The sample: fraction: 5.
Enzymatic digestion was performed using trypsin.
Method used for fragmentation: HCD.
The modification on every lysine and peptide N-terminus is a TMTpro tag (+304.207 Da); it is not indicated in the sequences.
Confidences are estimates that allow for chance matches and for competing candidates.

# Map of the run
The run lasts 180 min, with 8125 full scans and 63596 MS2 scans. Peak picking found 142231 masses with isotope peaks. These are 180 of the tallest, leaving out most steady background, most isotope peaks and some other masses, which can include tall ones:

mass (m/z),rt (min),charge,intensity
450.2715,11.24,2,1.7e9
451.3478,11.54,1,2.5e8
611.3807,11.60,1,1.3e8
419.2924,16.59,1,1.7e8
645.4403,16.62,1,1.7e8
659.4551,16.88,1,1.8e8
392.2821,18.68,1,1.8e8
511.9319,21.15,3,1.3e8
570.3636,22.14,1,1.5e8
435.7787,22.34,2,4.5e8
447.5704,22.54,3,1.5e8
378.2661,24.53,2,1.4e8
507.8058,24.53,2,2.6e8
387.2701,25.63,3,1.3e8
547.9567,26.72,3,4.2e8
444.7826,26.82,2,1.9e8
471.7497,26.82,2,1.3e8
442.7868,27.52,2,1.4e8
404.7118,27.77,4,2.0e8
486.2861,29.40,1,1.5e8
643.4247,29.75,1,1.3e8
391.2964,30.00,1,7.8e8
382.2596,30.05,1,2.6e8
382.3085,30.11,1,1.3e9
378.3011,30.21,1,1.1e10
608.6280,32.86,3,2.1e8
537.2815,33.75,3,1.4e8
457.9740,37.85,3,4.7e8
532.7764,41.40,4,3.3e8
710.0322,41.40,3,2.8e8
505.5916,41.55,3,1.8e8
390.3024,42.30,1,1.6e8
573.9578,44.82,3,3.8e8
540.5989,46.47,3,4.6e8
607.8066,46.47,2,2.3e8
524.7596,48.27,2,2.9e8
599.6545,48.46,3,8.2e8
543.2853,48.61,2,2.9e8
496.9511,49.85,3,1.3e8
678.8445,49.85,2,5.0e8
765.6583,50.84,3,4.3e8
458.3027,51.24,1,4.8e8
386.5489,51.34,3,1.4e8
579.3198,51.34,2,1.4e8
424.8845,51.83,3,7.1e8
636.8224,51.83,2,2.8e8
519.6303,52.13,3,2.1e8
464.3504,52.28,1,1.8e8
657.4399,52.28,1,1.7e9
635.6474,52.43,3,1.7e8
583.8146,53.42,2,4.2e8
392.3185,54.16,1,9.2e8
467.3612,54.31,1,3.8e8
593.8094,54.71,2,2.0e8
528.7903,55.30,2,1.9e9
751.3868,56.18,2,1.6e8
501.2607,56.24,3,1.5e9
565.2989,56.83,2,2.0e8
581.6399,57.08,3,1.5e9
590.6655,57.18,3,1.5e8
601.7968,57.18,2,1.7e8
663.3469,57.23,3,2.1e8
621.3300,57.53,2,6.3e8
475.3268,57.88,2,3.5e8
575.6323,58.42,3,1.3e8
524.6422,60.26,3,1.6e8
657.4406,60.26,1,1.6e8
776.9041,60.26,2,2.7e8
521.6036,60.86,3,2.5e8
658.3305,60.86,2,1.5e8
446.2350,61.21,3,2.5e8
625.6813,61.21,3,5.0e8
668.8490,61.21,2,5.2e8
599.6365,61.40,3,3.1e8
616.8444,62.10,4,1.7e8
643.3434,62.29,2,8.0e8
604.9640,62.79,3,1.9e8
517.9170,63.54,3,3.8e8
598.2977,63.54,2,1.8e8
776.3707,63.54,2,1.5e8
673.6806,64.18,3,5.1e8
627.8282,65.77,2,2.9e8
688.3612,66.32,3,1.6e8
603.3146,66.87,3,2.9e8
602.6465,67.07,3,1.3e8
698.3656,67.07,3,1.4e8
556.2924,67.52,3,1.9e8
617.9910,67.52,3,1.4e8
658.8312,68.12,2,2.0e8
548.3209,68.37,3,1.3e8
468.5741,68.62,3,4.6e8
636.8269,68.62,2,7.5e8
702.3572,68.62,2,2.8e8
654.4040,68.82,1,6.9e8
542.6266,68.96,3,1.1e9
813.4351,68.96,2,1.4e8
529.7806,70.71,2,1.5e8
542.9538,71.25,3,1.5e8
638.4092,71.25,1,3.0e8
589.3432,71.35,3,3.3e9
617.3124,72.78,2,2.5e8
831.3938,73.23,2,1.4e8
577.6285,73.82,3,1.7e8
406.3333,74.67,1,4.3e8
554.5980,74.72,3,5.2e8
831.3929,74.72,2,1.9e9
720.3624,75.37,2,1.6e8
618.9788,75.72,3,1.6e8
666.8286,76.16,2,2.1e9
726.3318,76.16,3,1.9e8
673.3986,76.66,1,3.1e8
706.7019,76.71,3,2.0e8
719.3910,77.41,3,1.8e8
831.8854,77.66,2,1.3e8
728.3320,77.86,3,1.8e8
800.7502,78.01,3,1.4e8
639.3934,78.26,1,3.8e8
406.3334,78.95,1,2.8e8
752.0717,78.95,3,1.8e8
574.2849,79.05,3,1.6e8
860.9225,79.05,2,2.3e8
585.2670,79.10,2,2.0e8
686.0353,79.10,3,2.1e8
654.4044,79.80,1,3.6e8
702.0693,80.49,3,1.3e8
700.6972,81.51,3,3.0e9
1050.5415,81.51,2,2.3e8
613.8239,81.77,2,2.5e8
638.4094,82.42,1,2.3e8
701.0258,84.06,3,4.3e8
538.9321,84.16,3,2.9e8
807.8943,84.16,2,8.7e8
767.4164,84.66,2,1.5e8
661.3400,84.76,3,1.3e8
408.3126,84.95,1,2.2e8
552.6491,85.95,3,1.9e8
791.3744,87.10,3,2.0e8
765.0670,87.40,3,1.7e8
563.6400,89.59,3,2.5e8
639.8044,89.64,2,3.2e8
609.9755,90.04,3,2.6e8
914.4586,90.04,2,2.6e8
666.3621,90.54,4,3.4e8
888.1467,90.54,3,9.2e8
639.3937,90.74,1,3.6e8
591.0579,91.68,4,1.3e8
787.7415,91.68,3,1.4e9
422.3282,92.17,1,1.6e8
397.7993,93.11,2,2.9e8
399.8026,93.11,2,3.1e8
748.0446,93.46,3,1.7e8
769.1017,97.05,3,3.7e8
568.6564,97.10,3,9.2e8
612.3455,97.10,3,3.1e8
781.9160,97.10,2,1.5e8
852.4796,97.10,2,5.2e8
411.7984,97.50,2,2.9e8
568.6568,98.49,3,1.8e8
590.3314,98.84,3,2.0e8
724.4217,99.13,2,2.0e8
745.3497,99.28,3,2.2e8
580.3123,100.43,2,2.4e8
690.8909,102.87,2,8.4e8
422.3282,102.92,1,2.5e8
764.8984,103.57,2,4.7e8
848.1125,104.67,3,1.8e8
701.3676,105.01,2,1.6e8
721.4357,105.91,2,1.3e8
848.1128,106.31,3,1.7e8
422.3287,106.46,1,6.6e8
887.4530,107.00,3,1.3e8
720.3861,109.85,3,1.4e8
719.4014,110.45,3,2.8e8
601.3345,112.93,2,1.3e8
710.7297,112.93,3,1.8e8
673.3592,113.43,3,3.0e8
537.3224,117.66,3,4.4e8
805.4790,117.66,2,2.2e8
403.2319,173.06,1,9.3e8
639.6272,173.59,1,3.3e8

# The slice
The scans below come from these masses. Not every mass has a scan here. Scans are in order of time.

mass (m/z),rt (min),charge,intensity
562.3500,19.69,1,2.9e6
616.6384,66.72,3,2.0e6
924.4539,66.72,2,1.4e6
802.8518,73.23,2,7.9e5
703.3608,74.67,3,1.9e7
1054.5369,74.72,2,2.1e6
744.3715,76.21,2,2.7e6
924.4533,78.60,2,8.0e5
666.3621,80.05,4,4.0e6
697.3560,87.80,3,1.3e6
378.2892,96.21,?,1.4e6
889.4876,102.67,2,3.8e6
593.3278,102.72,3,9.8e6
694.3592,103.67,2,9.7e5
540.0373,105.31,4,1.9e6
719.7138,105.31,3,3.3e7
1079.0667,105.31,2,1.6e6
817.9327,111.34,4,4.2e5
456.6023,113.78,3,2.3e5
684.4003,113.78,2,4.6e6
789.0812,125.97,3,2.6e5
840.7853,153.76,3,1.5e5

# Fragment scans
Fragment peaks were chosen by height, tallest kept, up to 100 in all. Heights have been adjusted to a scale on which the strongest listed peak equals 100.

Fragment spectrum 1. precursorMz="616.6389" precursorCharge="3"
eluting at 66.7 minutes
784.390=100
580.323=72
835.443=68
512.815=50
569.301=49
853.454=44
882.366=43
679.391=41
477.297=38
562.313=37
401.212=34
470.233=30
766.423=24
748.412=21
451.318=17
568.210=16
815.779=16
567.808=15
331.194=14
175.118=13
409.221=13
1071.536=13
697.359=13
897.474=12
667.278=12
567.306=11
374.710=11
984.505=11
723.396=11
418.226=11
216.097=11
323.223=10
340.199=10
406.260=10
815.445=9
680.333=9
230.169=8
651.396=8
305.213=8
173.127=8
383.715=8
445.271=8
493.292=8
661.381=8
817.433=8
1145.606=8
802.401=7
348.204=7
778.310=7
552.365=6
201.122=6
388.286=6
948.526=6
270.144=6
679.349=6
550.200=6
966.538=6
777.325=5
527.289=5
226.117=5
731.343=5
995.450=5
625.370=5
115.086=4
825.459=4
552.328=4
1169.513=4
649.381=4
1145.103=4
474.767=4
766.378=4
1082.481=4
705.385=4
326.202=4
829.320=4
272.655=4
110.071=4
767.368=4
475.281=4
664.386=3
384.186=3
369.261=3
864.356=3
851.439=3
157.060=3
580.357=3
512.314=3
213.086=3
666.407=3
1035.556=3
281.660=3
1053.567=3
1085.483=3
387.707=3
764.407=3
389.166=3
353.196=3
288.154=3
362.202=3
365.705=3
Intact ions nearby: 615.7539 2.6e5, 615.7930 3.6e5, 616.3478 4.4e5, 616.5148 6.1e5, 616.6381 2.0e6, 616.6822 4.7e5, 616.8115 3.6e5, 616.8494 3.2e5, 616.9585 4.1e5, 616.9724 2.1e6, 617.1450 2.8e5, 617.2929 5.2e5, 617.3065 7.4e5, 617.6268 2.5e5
Candidate sequences: {"TSSVSSISQVS[Phospho]PER": 0.99}
Identified fragments: y1 (175.118), y3 (401.212), y4 (568.210), y5 (667.278), y7 (882.366), y8 (995.450), y9 (1082.481), y10 (1169.513), b1 (406.260), b2 (493.292), b3 (580.323), b4 (679.391), b5 (766.423), b6 (853.454), b7 (966.538), b8 (1053.567), y3-NH3 (384.186), y4-H3PO4 (470.233), y4-H2O (550.200), y5-H3PO4 (569.301), y6-H3PO4 (697.359), y6-H2O (777.325), y6-NH3 (778.310), y6-H2O²⁺ (389.166), y7-H3PO4 (784.390), y7-H2O (864.356), y8-H3PO4 (897.474), y9-H3PO4 (984.505), y10-H3PO4 (1071.536), b2-H2O (475.281), b3-H2O (562.313), b4-H2O (661.381), b5-H2O (748.412), b6-H2O (835.443), b7-H2O (948.526), b8-H2O (1035.556), a3 (552.328), a4 (651.396), a6 (825.459), SI-CO internal (173.127), SI internal (201.122), SQ internal (216.097), SSI-H2O internal (270.144), SSI internal (288.154), whole tag (305.213)

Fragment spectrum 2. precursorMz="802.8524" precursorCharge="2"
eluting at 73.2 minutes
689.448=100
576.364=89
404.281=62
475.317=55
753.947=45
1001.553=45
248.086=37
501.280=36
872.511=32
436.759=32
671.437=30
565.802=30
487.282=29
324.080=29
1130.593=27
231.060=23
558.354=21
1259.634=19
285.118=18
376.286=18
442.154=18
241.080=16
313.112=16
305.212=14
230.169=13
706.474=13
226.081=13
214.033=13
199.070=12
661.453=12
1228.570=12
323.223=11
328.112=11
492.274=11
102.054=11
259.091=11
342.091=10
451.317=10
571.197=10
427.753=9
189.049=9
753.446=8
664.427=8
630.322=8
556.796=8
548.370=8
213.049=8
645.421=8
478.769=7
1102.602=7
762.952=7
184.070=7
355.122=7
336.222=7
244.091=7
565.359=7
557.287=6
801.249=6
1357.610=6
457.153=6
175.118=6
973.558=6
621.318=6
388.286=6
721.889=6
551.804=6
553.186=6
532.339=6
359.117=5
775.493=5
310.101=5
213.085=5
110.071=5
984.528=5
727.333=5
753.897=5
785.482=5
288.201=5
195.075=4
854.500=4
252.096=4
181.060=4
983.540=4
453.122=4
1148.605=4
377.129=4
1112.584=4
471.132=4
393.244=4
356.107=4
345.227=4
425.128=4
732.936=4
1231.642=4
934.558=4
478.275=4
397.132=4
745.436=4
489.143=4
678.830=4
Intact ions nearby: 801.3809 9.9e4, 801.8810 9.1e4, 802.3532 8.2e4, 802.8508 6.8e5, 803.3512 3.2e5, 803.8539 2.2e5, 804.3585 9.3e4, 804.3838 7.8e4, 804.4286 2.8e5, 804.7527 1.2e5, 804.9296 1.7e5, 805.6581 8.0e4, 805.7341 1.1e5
Candidate sequences: {"VATLNS[Phospho]EEEND": 0.99}
Identified fragments: y2 (248.086), y3 (377.129), b1 (404.281), b2 (475.317), b3 (576.364), b4 (689.448), b8 (1228.570), b9 (1357.610), y2-NH3 (231.060), y3-H2O (359.117), y4-NH3 (489.143), b3-H2O (558.354), b4-H2O (671.437), b5-H2O (785.482), b6-H3PO4 (872.511), b7-H3PO4 (1001.553), b8-H3PO4 (1130.593), b9-H3PO4 (1259.634), a1 (376.286), a3 (548.370), a4 (661.453), EN-H2O internal (226.081), EE-H2O internal (241.080), EN internal (244.091), EE internal (259.091), immonium E (102.054), whole tag (305.212)

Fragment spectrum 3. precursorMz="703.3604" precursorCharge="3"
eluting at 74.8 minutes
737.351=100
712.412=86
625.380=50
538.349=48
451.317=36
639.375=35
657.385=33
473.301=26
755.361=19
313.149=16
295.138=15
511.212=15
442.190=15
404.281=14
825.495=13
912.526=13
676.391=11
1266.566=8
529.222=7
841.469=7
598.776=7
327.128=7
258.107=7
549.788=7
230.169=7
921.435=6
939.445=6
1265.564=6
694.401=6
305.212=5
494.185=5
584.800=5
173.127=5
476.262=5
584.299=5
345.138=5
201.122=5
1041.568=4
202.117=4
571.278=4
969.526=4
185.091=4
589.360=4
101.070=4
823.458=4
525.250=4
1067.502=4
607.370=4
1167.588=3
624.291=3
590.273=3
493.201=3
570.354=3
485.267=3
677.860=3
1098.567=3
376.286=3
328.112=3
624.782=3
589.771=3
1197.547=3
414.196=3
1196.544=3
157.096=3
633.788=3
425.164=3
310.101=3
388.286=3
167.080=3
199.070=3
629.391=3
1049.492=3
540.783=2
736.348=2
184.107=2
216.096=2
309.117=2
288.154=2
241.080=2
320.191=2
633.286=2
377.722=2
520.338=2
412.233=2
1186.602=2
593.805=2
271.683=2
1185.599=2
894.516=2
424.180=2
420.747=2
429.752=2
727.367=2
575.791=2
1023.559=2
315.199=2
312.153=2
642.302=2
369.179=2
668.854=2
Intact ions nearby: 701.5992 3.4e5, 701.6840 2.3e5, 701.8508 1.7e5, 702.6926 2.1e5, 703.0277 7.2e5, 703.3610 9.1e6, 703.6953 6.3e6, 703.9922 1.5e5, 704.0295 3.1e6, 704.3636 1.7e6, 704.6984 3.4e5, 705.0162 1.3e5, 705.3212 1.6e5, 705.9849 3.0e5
Candidate sequences: {"VS[Phospho]PSPSQESLSSSK": 0.99}
Identified fragments: y1 (451.317), y2 (538.349), y3 (625.380), y4 (712.412), y5 (825.495), y6 (912.526), y7 (1041.568), b1 (404.281), b2 (571.278), b4 (755.361), b6 (939.445), b7 (1067.502), b8 (1196.544), y2-H2O (520.338), y3-H2O (607.370), y4-H2O (694.401), y6-H2O (894.516), y7-H2O (1023.559), b2-H3PO4 (473.301), b3-H3PO4 (570.354), b4-H3PO4 (657.385), b4-H2O (737.351), b6-H3PO4 (841.469), b6-H2O (921.435), b7-H3PO4 (969.526), b7-H2O (1049.492), b8-H3PO4 (1098.567), b9-H3PO4 (1185.599), b9-H2O (1265.564), a1 (376.286), a4 (727.367), PS-CO internal (157.096), PS-H2O internal (167.080), SL-CO internal (173.127), PS internal (185.091), SL internal (201.122), SQ internal (216.096), QE internal (258.107), SLS internal (288.154), PSQ-H2O internal (295.138), PSQ internal (313.149), SQE-H2O internal (327.128), SQE internal (345.138), PSQE internal (442.190), PSQES internal (529.222), PSQESL internal (642.302), immonium Q (101.070), whole tag (305.212), b9-H3PO4 iso1 (1186.602), b8 iso1 (1197.547), b9-H2O iso1 (1266.566)

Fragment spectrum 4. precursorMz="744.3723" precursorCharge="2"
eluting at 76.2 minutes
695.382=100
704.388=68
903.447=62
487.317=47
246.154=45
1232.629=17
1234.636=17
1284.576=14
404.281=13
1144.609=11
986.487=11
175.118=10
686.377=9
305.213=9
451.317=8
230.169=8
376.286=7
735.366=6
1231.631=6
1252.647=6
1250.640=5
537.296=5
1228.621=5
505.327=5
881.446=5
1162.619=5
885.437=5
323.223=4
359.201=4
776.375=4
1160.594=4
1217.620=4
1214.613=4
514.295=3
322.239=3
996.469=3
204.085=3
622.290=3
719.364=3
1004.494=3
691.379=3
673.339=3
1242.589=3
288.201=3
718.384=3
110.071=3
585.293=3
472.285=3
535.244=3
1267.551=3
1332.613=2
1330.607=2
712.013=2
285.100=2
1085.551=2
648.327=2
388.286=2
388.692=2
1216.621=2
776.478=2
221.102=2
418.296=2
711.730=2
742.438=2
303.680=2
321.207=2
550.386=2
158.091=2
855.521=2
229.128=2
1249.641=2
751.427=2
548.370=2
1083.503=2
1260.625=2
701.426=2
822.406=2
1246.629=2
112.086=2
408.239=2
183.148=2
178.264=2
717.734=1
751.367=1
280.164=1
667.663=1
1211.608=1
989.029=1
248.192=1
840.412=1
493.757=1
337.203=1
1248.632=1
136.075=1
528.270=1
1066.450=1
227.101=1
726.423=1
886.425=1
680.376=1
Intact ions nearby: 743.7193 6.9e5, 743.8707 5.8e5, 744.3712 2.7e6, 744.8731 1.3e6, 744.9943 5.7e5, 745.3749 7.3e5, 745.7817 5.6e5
Candidate sequences: {"VT[Phospho]PSALSSDAR": 0.99}
Identified fragments: y1 (175.118), y2 (246.154), y5 (535.244), y6 (648.327), y7 (719.364), y9 (903.447), b1 (404.281), b2 (585.293), b5 (840.412), b9 (1242.589), y1-NH3 (158.091), y2-NH3 (229.128), y9-H2O (885.437), y9-NH3 (886.425), y10-H3PO4 (986.487), y10-H2O (1066.450), b2-H3PO4 (487.317), b4-H2O (751.367), b5-H3PO4 (742.438), b5-H2O (822.406), b6-H3PO4 (855.521), b9-H3PO4 (1144.609), a1 (376.286), precursor-H3PO4²⁺ (695.382), precursor-H2O²⁺ (735.366), immonium R-NH3 (112.086), whole tag (305.213)

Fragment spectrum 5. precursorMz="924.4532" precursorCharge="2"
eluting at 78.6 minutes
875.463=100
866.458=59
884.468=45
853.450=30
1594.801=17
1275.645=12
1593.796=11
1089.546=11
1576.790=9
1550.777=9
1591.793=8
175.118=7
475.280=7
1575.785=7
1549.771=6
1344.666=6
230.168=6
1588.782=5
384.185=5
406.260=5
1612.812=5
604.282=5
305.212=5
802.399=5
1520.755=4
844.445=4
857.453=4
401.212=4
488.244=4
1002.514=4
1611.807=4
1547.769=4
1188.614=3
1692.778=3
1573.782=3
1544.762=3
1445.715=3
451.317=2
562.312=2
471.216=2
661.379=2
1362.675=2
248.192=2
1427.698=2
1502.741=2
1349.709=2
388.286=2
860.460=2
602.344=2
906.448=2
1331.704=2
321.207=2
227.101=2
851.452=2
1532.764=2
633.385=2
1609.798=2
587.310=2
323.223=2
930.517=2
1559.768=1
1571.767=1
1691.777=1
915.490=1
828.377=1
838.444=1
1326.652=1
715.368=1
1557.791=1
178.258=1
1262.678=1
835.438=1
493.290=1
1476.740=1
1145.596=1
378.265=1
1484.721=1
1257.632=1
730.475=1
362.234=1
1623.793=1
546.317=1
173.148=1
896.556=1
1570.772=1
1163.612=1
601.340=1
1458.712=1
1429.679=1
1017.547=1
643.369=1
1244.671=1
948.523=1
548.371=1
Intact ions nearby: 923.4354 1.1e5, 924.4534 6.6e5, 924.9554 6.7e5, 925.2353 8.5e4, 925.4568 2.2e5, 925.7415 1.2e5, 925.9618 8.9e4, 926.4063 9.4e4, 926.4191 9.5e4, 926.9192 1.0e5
Same neutral mass as scan 1, at another charge, but 12 min later. A modification may sit on another residue here, which would move the fragments between the two sites. Recurring here: scan 1's b1, b2, y1 and y3.
Candidate sequences: {"TSS[Phospho]VSSISQVSPER": 0.50, "TS[Phospho]SVSSISQVSPER": 0.45}
The site of the modification is ambiguous.
Identified fragments (best match): y1 (175.118), y3 (401.212), y4 (488.244), y5 (587.310), y6 (715.368), y7 (802.399), y8 (915.490), y9 (1002.514), y10 (1089.546), y11 (1188.614), b1 (406.260), b2 (493.290), y3-NH3 (384.185), y4-NH3 (471.216), y12-H3PO4 (1257.632), y13-H3PO4 (1344.666), b2-H2O (475.280), b3-H3PO4 (562.312), b4-H3PO4 (661.379), b5-H2O (828.377), b6-H3PO4 (835.438), b7-H3PO4 (948.523), b9-H3PO4 (1163.612), b10-H3PO4 (1262.678), b11-H3PO4 (1349.709), b11-H2O (1429.679), a1 (378.265), precursor-H3PO4²⁺ (875.463), whole tag (305.212)

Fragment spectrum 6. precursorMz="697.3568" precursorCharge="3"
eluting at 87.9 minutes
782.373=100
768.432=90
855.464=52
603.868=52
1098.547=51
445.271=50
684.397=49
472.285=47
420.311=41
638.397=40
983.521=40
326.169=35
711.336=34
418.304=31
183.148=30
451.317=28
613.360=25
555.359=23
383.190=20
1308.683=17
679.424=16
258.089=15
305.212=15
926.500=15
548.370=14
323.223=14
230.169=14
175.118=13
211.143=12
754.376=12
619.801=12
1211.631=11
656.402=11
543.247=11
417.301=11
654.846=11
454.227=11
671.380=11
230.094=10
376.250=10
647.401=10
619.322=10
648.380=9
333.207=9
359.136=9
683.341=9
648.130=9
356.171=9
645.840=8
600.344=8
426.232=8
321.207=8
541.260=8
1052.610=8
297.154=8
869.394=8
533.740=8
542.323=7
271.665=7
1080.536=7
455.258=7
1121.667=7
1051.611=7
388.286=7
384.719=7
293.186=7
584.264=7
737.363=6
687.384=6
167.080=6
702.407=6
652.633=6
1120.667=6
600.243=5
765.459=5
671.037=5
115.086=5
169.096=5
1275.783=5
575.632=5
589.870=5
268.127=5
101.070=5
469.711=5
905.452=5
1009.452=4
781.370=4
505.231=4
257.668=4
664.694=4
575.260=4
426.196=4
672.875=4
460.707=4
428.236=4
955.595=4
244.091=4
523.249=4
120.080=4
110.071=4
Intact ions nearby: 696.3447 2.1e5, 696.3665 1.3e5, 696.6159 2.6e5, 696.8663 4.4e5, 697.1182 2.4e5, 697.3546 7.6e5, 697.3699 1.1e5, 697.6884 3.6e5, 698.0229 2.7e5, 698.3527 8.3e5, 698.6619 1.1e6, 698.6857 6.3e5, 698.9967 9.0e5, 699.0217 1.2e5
Candidate sequences: {"AS[Phospho]PAAPLDGASPAQPSIR": 0.99}
Identified fragments: y1 (175.118), y4 (472.285), y5 (600.344), y6 (671.380), y7 (768.432), y7²⁺ (384.719), y8 (855.464), y8²⁺ (428.236), y9 (926.500), y10 (983.521), y11 (1098.547), y12 (1211.631), y13 (1308.683), y13²⁺ (654.846), b1 (376.250), b2 (543.247), b4 (711.336), b5 (782.373), y4-NH3 (455.258), y11-H2O (1080.536), y11-NH3²⁺ (541.260), y13-H2O²⁺ (645.840), b2-H3PO4 (445.271), b3-H3PO4 (542.323), b4-H3PO4 (613.360), b5-H3PO4 (684.397), a4 (683.341), a5 (754.376), precursor-H3PO4³⁺ (664.694), PA internal (169.096), PL-CO internal (183.148), PL internal (211.143), DGA internal (244.091), PAQ internal (297.154), PLD internal (326.169), PLDG internal (383.190), QPSI internal (426.232), PLDGA internal (454.227), immonium Q (101.070), whole tag (305.212)

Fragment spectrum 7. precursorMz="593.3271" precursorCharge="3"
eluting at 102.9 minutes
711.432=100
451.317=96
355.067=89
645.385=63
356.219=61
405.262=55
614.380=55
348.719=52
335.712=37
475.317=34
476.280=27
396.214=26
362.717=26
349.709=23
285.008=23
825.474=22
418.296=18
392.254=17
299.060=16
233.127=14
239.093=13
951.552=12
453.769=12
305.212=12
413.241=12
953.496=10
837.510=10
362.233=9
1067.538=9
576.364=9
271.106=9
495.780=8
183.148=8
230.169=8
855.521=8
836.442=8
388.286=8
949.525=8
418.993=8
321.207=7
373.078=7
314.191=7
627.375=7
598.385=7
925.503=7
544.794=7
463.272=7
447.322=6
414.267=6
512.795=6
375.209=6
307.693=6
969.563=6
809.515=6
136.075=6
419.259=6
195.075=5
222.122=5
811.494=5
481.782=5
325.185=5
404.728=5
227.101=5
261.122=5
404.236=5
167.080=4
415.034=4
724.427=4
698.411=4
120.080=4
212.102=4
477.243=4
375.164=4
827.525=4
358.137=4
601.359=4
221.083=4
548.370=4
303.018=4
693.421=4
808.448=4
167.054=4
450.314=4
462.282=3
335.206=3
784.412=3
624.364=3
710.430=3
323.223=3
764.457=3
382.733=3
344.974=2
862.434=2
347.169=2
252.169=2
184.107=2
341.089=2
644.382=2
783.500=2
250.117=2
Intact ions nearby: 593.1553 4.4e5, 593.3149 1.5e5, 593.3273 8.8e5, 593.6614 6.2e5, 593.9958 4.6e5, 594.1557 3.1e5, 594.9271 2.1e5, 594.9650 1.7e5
Candidate sequences: {"GLTS[Phospho]PINPYK": 0.99}
Identified fragments: y1 (451.317), y2 (614.380), y2²⁺ (307.693), y3 (711.432), y3²⁺ (356.219), y4 (825.474), y4²⁺ (413.241), b1 (362.233), b2 (475.317), b3 (576.364), b6 (953.496), b7 (1067.538), y3-H2O (693.421), y4-NH3 (808.448), y4-NH3²⁺ (404.728), b4-H3PO4 (645.385), b6-H3PO4 (855.521), b7-H3PO4 (969.563), a2 (447.322), a3 (548.370), a6 (925.503), NP-CO internal (184.107), NP internal (212.102), PY-CO internal (233.127), PY internal (261.122), PIN internal (325.185), NPY internal (375.164), immonium Y (136.075), whole tag (305.212)

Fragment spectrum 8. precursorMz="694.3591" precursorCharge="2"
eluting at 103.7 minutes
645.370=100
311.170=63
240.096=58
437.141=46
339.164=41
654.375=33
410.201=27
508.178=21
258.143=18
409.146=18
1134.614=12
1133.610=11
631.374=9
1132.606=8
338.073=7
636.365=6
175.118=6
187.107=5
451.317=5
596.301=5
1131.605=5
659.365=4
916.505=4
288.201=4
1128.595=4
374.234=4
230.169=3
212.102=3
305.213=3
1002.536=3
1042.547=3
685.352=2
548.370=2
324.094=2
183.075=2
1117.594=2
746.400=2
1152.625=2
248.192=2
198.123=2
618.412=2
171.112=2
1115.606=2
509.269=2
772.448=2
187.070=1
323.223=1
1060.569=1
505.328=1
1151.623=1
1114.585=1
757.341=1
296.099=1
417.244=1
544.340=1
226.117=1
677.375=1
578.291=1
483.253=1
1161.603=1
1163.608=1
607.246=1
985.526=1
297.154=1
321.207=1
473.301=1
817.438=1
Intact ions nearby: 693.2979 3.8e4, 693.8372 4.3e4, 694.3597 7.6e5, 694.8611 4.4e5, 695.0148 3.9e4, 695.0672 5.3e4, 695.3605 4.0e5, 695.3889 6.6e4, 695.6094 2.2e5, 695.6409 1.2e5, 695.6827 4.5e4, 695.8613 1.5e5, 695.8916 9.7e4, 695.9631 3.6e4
Candidate sequences: {"S[Phospho]VADLITER": 0.95}
Identified fragments: y1 (175.118), y5 (631.374), y6 (746.400), y7 (817.438), y8 (916.505), b4 (757.341), b2-H3PO4 (473.301), b3-H3PO4 (544.340), b4-H3PO4 (659.365), b5-H3PO4 (772.448), precursor-H3PO4²⁺ (645.370), precursor-H2O²⁺ (685.352), whole tag (305.213)

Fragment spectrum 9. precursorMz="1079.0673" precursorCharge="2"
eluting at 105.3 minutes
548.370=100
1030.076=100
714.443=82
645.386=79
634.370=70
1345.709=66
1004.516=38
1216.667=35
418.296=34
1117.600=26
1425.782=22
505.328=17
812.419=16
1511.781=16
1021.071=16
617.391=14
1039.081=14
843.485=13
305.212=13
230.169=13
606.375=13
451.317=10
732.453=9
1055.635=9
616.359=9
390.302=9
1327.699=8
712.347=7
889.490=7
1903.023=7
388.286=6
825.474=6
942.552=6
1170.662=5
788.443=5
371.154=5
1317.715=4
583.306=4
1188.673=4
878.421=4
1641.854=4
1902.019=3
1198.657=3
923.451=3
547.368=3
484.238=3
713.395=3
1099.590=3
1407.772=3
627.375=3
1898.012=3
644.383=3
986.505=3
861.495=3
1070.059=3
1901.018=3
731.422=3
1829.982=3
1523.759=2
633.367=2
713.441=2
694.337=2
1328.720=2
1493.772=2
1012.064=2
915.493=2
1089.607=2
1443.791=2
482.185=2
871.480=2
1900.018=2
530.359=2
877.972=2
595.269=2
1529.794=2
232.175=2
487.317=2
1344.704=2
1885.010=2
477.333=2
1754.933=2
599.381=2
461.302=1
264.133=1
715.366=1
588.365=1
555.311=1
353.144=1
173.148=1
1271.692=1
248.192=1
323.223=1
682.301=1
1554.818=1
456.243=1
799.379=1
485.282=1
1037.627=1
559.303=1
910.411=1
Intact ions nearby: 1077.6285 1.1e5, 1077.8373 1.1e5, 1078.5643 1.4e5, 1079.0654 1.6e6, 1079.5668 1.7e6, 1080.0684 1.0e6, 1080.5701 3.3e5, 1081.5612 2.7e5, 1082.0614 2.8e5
Candidate sequences: {"LSEPGTDLVEPS[Phospho]PK": 0.99}
Identified fragments: y1 (451.317), y2 (548.370), y3 (715.366), y4 (812.419), y11 (1523.759), b1 (418.296), b2 (505.328), b3 (634.370), b4 (731.422), b5 (788.443), b6 (889.490), b7 (1004.516), b8 (1117.600), b9 (1216.667), b10 (1345.709), y2-H2O (530.359), y3-H3PO4 (617.391), y4-H3PO4 (714.443), y5-H3PO4 (843.485), y5-H2O (923.451), y6-H3PO4 (942.552), y7-H3PO4 (1055.635), y8-H3PO4 (1170.662), y10-H3PO4 (1328.720), y11-H3PO4 (1425.782), y11-H3PO4²⁺ (713.395), y12-H3PO4 (1554.818), y13-H3PO4 (1641.854), b2-H2O (487.317), b3-H2O (616.359), b6-H2O (871.480), b7-H2O (986.505), b8-H2O (1099.590), b9-H2O (1198.657), b10-H2O (1327.699), b12-H3PO4 (1511.781), a1 (390.302), a2 (477.333), a3 (606.375), a6 (861.495), a8 (1089.607), a9 (1188.673), a10 (1317.715), precursor-H3PO4²⁺ (1030.076), precursor-H2O²⁺ (1070.059), SEPG internal (371.154), PGTDL internal (484.238), PGTDLV internal (583.306), whole tag (305.212)

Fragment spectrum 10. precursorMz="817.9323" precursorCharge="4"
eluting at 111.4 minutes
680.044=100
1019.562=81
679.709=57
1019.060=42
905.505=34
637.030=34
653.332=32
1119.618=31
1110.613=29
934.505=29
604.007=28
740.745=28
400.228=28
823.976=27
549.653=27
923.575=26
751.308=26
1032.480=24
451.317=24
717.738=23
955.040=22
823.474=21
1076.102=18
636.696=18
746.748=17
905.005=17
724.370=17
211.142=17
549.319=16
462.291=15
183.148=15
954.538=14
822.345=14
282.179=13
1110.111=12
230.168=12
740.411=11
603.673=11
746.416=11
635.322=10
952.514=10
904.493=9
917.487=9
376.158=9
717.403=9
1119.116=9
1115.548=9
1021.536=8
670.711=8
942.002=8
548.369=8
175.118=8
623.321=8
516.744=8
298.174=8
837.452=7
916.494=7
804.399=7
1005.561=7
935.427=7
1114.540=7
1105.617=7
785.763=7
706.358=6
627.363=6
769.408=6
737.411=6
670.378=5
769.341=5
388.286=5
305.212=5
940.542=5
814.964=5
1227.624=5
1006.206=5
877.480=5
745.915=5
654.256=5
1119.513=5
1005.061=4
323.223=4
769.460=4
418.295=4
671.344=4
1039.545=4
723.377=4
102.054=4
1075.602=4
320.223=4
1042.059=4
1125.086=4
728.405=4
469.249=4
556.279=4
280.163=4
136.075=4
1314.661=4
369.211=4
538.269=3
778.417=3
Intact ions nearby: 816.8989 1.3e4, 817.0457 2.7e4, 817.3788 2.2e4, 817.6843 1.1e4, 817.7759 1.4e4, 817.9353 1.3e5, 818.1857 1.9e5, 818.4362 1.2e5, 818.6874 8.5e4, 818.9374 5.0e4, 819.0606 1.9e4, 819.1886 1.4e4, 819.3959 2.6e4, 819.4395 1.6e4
Candidate sequences: {"KADGPRPSLDYVELSPLAPSS[Phospho]PQR": 0.95, "KADGPRPSLDYVELSPLAPS[Phospho]SPQR": 0.05}
The site of the modification is ambiguous.
Identified fragments (best match): y1 (175.118), y3 (400.228), y5 (654.256), y6 (751.308), y6²⁺ (376.158), y7 (822.345), y8 (935.427), y9 (1032.480), y9²⁺ (516.744), y10 (1119.513), b3 (923.575), b3²⁺ (462.291), b10²⁺ (823.474), b10³⁺ (549.319), b11²⁺ (905.005), b11³⁺ (603.673), b12²⁺ (954.538), b12³⁺ (636.696), b13²⁺ (1019.060), b13³⁺ (679.709), b14²⁺ (1075.602), b14³⁺ (717.403), b15²⁺ (1119.116), b15³⁺ (746.416), y4-H3PO4 (469.249), y5-H3PO4 (556.279), y6-H3PO4 (653.332), y7-H3PO4 (724.370), y8-H3PO4 (837.452), y9-H3PO4 (934.505), y10-H3PO4 (1021.536), b10-NH3²⁺ (814.964), b15-H2O²⁺ (1110.111), b15-NH3²⁺ (1110.613), PL-CO internal (183.148), PL internal (211.142), PSL-H2O internal (280.163), PLA internal (282.179), PSL internal (298.174), SPLA internal (369.211), immonium E (102.054), immonium Y (136.075), whole tag (305.212), b10³⁺ iso1 (549.653), b12³⁺ iso1 (637.030), b13³⁺ iso1 (680.044), b15³⁺ iso1 (746.748), b10²⁺ iso1 (823.976), b11²⁺ iso1 (905.505), b12²⁺ iso1 (955.040), b13²⁺ iso1 (1019.562)

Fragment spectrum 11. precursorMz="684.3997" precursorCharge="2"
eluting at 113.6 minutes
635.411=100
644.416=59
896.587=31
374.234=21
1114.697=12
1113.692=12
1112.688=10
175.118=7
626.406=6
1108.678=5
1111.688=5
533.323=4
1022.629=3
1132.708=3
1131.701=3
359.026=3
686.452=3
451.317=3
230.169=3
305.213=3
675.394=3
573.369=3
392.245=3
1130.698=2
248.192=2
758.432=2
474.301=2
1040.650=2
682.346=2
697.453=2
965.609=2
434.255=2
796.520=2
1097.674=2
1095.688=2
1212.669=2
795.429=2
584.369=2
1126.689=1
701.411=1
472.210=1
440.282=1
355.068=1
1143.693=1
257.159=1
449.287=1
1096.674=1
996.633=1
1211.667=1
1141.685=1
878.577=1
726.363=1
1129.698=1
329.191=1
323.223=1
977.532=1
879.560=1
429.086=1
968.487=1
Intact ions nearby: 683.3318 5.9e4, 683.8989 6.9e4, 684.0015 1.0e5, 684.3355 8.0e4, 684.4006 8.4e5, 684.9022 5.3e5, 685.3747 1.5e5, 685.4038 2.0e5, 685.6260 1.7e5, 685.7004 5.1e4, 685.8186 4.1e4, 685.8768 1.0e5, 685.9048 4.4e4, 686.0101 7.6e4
Candidate sequences: {"S[Phospho]PILVTVVR": 0.99}
Identified fragments: y1 (175.118), y4 (474.301), y5 (573.369), y6 (686.452), y8 (896.587), b1 (472.210), b3 (682.346), b4 (795.429), y2-NH3 (257.159), y8-H2O (878.577), y8-NH3 (879.560), y8-NH3²⁺ (440.282), b3-H3PO4 (584.369), b4-H3PO4 (697.453), b5-H3PO4 (796.520), b6-H2O (977.532), b7-H3PO4 (996.633), precursor-H3PO4²⁺ (635.411), precursor-H2O²⁺ (675.394), whole tag (305.213)

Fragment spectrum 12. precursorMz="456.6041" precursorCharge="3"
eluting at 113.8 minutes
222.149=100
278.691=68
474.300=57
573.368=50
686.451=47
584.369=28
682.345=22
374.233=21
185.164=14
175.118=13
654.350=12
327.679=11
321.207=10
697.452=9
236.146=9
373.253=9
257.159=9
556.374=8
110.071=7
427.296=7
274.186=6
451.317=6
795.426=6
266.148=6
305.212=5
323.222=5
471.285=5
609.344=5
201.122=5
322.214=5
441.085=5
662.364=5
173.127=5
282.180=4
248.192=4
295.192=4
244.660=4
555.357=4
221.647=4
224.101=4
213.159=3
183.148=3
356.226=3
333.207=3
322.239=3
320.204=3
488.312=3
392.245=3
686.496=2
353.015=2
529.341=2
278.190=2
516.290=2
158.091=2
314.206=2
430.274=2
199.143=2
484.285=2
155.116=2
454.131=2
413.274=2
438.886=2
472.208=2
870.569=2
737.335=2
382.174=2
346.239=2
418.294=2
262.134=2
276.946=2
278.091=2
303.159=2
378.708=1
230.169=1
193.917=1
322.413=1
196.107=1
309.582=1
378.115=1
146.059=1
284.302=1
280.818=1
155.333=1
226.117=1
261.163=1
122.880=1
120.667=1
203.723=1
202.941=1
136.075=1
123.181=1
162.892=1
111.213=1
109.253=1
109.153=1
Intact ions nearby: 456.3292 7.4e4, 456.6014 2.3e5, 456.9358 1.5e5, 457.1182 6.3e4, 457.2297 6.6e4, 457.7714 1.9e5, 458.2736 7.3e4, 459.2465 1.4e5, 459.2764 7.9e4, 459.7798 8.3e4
The same neutral mass as scan 11, at another charge and at about the same time. The peaks in common include scan 11's b1, b3, b4, y1, y4, y5 and y6.
Candidate sequences: {"S[Phospho]PILVTVVR": 0.98}
Identified fragments: y1 (175.118), y2 (274.186), y3 (373.253), y4 (474.300), y5 (573.368), y6 (686.451), b1 (472.208), b3 (682.345), b4 (795.426), y1-NH3 (158.091), y2-NH3 (257.159), y3-NH3 (356.226), y5-H2O (555.357), b2-H3PO4 (471.285), b3-H3PO4 (584.369), b4-H3PO4 (697.452), a3 (654.350), VT-CO internal (173.127), LV-CO internal (185.164), VV internal (199.143), VT internal (201.122), LV internal (213.159), LVT internal (314.206), LVTV internal (413.274), whole tag (305.212)

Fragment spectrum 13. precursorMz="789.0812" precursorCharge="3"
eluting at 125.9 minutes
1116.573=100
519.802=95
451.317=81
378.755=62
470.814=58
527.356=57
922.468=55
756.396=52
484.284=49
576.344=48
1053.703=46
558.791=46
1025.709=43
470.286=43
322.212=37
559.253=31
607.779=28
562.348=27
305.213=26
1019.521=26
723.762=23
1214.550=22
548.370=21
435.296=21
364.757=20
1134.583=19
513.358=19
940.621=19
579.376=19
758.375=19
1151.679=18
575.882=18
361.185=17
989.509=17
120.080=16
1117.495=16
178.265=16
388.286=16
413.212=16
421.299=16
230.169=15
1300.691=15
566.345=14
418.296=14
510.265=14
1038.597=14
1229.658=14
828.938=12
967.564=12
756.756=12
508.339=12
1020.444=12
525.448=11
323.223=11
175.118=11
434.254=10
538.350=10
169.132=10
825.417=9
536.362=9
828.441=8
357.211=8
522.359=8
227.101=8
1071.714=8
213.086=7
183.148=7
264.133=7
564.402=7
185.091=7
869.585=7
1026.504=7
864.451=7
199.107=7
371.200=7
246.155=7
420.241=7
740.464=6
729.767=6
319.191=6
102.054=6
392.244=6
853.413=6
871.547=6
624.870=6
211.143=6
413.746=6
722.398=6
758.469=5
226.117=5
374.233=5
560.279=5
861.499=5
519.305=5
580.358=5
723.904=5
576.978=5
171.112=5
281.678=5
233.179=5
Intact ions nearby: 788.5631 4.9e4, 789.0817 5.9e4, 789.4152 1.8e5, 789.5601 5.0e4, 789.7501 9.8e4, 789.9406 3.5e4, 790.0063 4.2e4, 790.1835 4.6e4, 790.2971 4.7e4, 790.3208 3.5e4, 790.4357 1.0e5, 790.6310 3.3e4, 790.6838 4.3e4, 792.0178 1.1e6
Candidate sequences: {"RLS[Phospho]LLALPPPS[Phospho]PTTQGPR": 0.95}
Identified fragments: y1 (175.118), y7 (756.396), y9 (1020.444), y10 (1117.495), y10²⁺ (559.253), y11 (1214.550), y11²⁺ (607.779), b3²⁺ (371.200), b5 (967.564), b5²⁺ (484.284), b6 (1038.597), b6²⁺ (519.802), b7 (1151.679), b7²⁺ (576.344), b8²⁺ (624.870), y8-H3PO4 (825.417), y8-H3PO4²⁺ (413.212), y9-H3PO4 (922.468), y10-H3PO4 (1019.521), y10-H3PO4²⁺ (510.265), y11-H3PO4 (1116.573), y11-H3PO4²⁺ (558.791), y12-H3PO4 (1229.658), y13-H3PO4 (1300.691), b3-H3PO4²⁺ (322.212), b4-H3PO4²⁺ (378.755), b5-H3PO4 (869.585), b5-H3PO4²⁺ (435.296), b6-H3PO4 (940.621), b6-H3PO4²⁺ (470.814), b7-H3PO4 (1053.703), b7-H3PO4²⁺ (527.356), b8-H3PO4²⁺ (575.882), PT-CO internal (171.112), LP-CO internal (183.148), PT internal (199.107), LP internal (211.143), whole tag (305.213)

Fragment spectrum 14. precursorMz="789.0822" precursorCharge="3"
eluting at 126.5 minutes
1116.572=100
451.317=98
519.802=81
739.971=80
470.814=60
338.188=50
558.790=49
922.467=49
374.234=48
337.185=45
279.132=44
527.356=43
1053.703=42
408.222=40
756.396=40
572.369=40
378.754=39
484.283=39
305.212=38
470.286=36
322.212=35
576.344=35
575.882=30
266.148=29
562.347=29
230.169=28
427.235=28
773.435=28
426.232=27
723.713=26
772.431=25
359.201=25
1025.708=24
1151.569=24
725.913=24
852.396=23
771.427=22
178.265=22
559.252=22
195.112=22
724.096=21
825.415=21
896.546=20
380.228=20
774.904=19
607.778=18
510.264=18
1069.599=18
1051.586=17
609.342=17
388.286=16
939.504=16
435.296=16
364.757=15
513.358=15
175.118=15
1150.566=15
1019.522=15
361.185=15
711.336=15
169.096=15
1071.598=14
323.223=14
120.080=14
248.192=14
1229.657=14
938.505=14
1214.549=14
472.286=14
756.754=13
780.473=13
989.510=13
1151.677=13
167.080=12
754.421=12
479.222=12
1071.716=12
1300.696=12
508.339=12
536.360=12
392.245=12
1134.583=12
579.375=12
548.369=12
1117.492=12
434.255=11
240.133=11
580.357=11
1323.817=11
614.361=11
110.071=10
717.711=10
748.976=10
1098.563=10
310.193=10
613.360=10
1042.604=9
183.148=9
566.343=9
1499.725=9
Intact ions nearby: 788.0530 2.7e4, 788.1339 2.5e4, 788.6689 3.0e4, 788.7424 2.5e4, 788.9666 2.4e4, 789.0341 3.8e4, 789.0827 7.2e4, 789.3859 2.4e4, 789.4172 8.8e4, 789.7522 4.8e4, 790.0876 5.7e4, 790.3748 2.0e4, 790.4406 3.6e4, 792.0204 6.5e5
Same precursor as scan 13. The peaks in common include that scan's b7, b7²⁺, y1, y7, y10, y10²⁺, y11 and y11²⁺.
Candidate sequences: {"RLS[Phospho]LLALPPPS[Phospho]PTTQGPR": 0.95}
Identified fragments: y1 (175.118), y7 (756.396), y10 (1117.492), y10²⁺ (559.252), y11 (1214.549), y11²⁺ (607.778), b5²⁺ (484.283), b6²⁺ (519.802), b7 (1151.677), b7²⁺ (576.344), y8-H3PO4 (825.415), y9-H3PO4 (922.467), y10-H3PO4 (1019.522), y10-H3PO4²⁺ (510.264), y11-H3PO4 (1116.572), y11-H3PO4²⁺ (558.790), y12-H3PO4 (1229.657), y13-H3PO4 (1300.696), b3-H3PO4²⁺ (322.212), b4-H3PO4²⁺ (378.754), b5-H3PO4²⁺ (435.296), b6-H3PO4²⁺ (470.814), b7-H3PO4 (1053.703), b7-H3PO4²⁺ (527.356), b8-H3PO4²⁺ (575.882), whole tag (305.212)

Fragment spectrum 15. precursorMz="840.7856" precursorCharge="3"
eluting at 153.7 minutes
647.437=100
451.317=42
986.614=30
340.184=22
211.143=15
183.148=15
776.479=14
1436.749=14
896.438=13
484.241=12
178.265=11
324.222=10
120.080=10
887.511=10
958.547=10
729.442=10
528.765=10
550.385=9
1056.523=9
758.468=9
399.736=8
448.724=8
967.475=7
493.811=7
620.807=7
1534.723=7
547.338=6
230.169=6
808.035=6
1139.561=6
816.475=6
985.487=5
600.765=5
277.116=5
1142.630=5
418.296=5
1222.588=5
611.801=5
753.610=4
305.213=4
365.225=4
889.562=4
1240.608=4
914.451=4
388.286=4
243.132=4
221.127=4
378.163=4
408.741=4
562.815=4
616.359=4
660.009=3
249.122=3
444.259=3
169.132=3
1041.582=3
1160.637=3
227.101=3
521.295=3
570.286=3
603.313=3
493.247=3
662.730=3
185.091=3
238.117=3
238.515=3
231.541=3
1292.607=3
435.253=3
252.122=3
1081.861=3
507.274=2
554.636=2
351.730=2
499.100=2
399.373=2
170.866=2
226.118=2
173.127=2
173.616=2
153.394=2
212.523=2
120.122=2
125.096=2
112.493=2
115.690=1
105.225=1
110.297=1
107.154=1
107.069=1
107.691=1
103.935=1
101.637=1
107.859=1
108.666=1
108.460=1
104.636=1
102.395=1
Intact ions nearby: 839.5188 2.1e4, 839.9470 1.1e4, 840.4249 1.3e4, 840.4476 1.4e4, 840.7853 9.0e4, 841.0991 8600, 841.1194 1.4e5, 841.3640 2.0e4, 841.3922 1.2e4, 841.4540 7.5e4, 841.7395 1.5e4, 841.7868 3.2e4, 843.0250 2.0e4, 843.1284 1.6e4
Candidate sequences: {"LES[Phospho]LSAATTFEPLEPVK": 0.99}
Identified fragments: y1 (451.317), y2 (550.385), y3 (647.437), y3²⁺ (324.222), y4 (776.479), y5 (889.562), y6 (986.614), y6²⁺ (493.811), b1 (418.296), b2 (547.338), b5 (914.451), b6 (985.487), b7 (1056.523), b11 (1534.723), y4-H2O (758.468), b3-H3PO4 (616.359), b4-H3PO4 (729.442), b5-H3PO4 (816.475), b5-H2O (896.438), b6-H3PO4 (887.511), b6-H2O (967.475), b7-H3PO4 (958.547), b8-H2O (1139.561), b9-H3PO4 (1160.637), b9-H2O (1240.608), b11-H3PO4 (1436.749), PL-CO internal (183.148), PL internal (211.143), TF-CO internal (221.127), EP internal (227.101), LE internal (243.132), TF internal (249.122), FE internal (277.116), EPL internal (340.184), TFE internal (378.163), immonium F (120.080), whole tag (305.213)

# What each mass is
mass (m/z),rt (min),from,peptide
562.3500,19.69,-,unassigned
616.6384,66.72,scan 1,TSSVSSISQVS[Phospho]PER
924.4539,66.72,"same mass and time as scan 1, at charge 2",TSSVSSISQVS[Phospho]PER
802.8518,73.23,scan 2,VATLNS[Phospho]EEEND
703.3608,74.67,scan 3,VS[Phospho]PSPSQESLSSSK
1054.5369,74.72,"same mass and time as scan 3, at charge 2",VS[Phospho]PSPSQESLSSSK
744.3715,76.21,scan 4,VT[Phospho]PSALSSDAR
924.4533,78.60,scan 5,TSS[Phospho]VSSISQVSPER (site uncertain)
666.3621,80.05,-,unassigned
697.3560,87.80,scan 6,AS[Phospho]PAAPLDGASPAQPSIR
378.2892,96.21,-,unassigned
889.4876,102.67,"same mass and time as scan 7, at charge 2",GLTS[Phospho]PINPYK
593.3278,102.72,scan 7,GLTS[Phospho]PINPYK
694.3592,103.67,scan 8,S[Phospho]VADLITER
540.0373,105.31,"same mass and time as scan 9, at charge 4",LSEPGTDLVEPS[Phospho]PK
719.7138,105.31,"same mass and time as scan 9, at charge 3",LSEPGTDLVEPS[Phospho]PK
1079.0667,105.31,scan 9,LSEPGTDLVEPS[Phospho]PK
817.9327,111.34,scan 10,KADGPRPSLDYVELSPLAPSS[Phospho]PQR (site uncertain)
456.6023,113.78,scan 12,S[Phospho]PILVTVVR
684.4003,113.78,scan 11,S[Phospho]PILVTVVR
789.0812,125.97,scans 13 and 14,RLS[Phospho]LLALPPPS[Phospho]PTTQGPR
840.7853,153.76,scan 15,LES[Phospho]LSAATTFEPLEPVK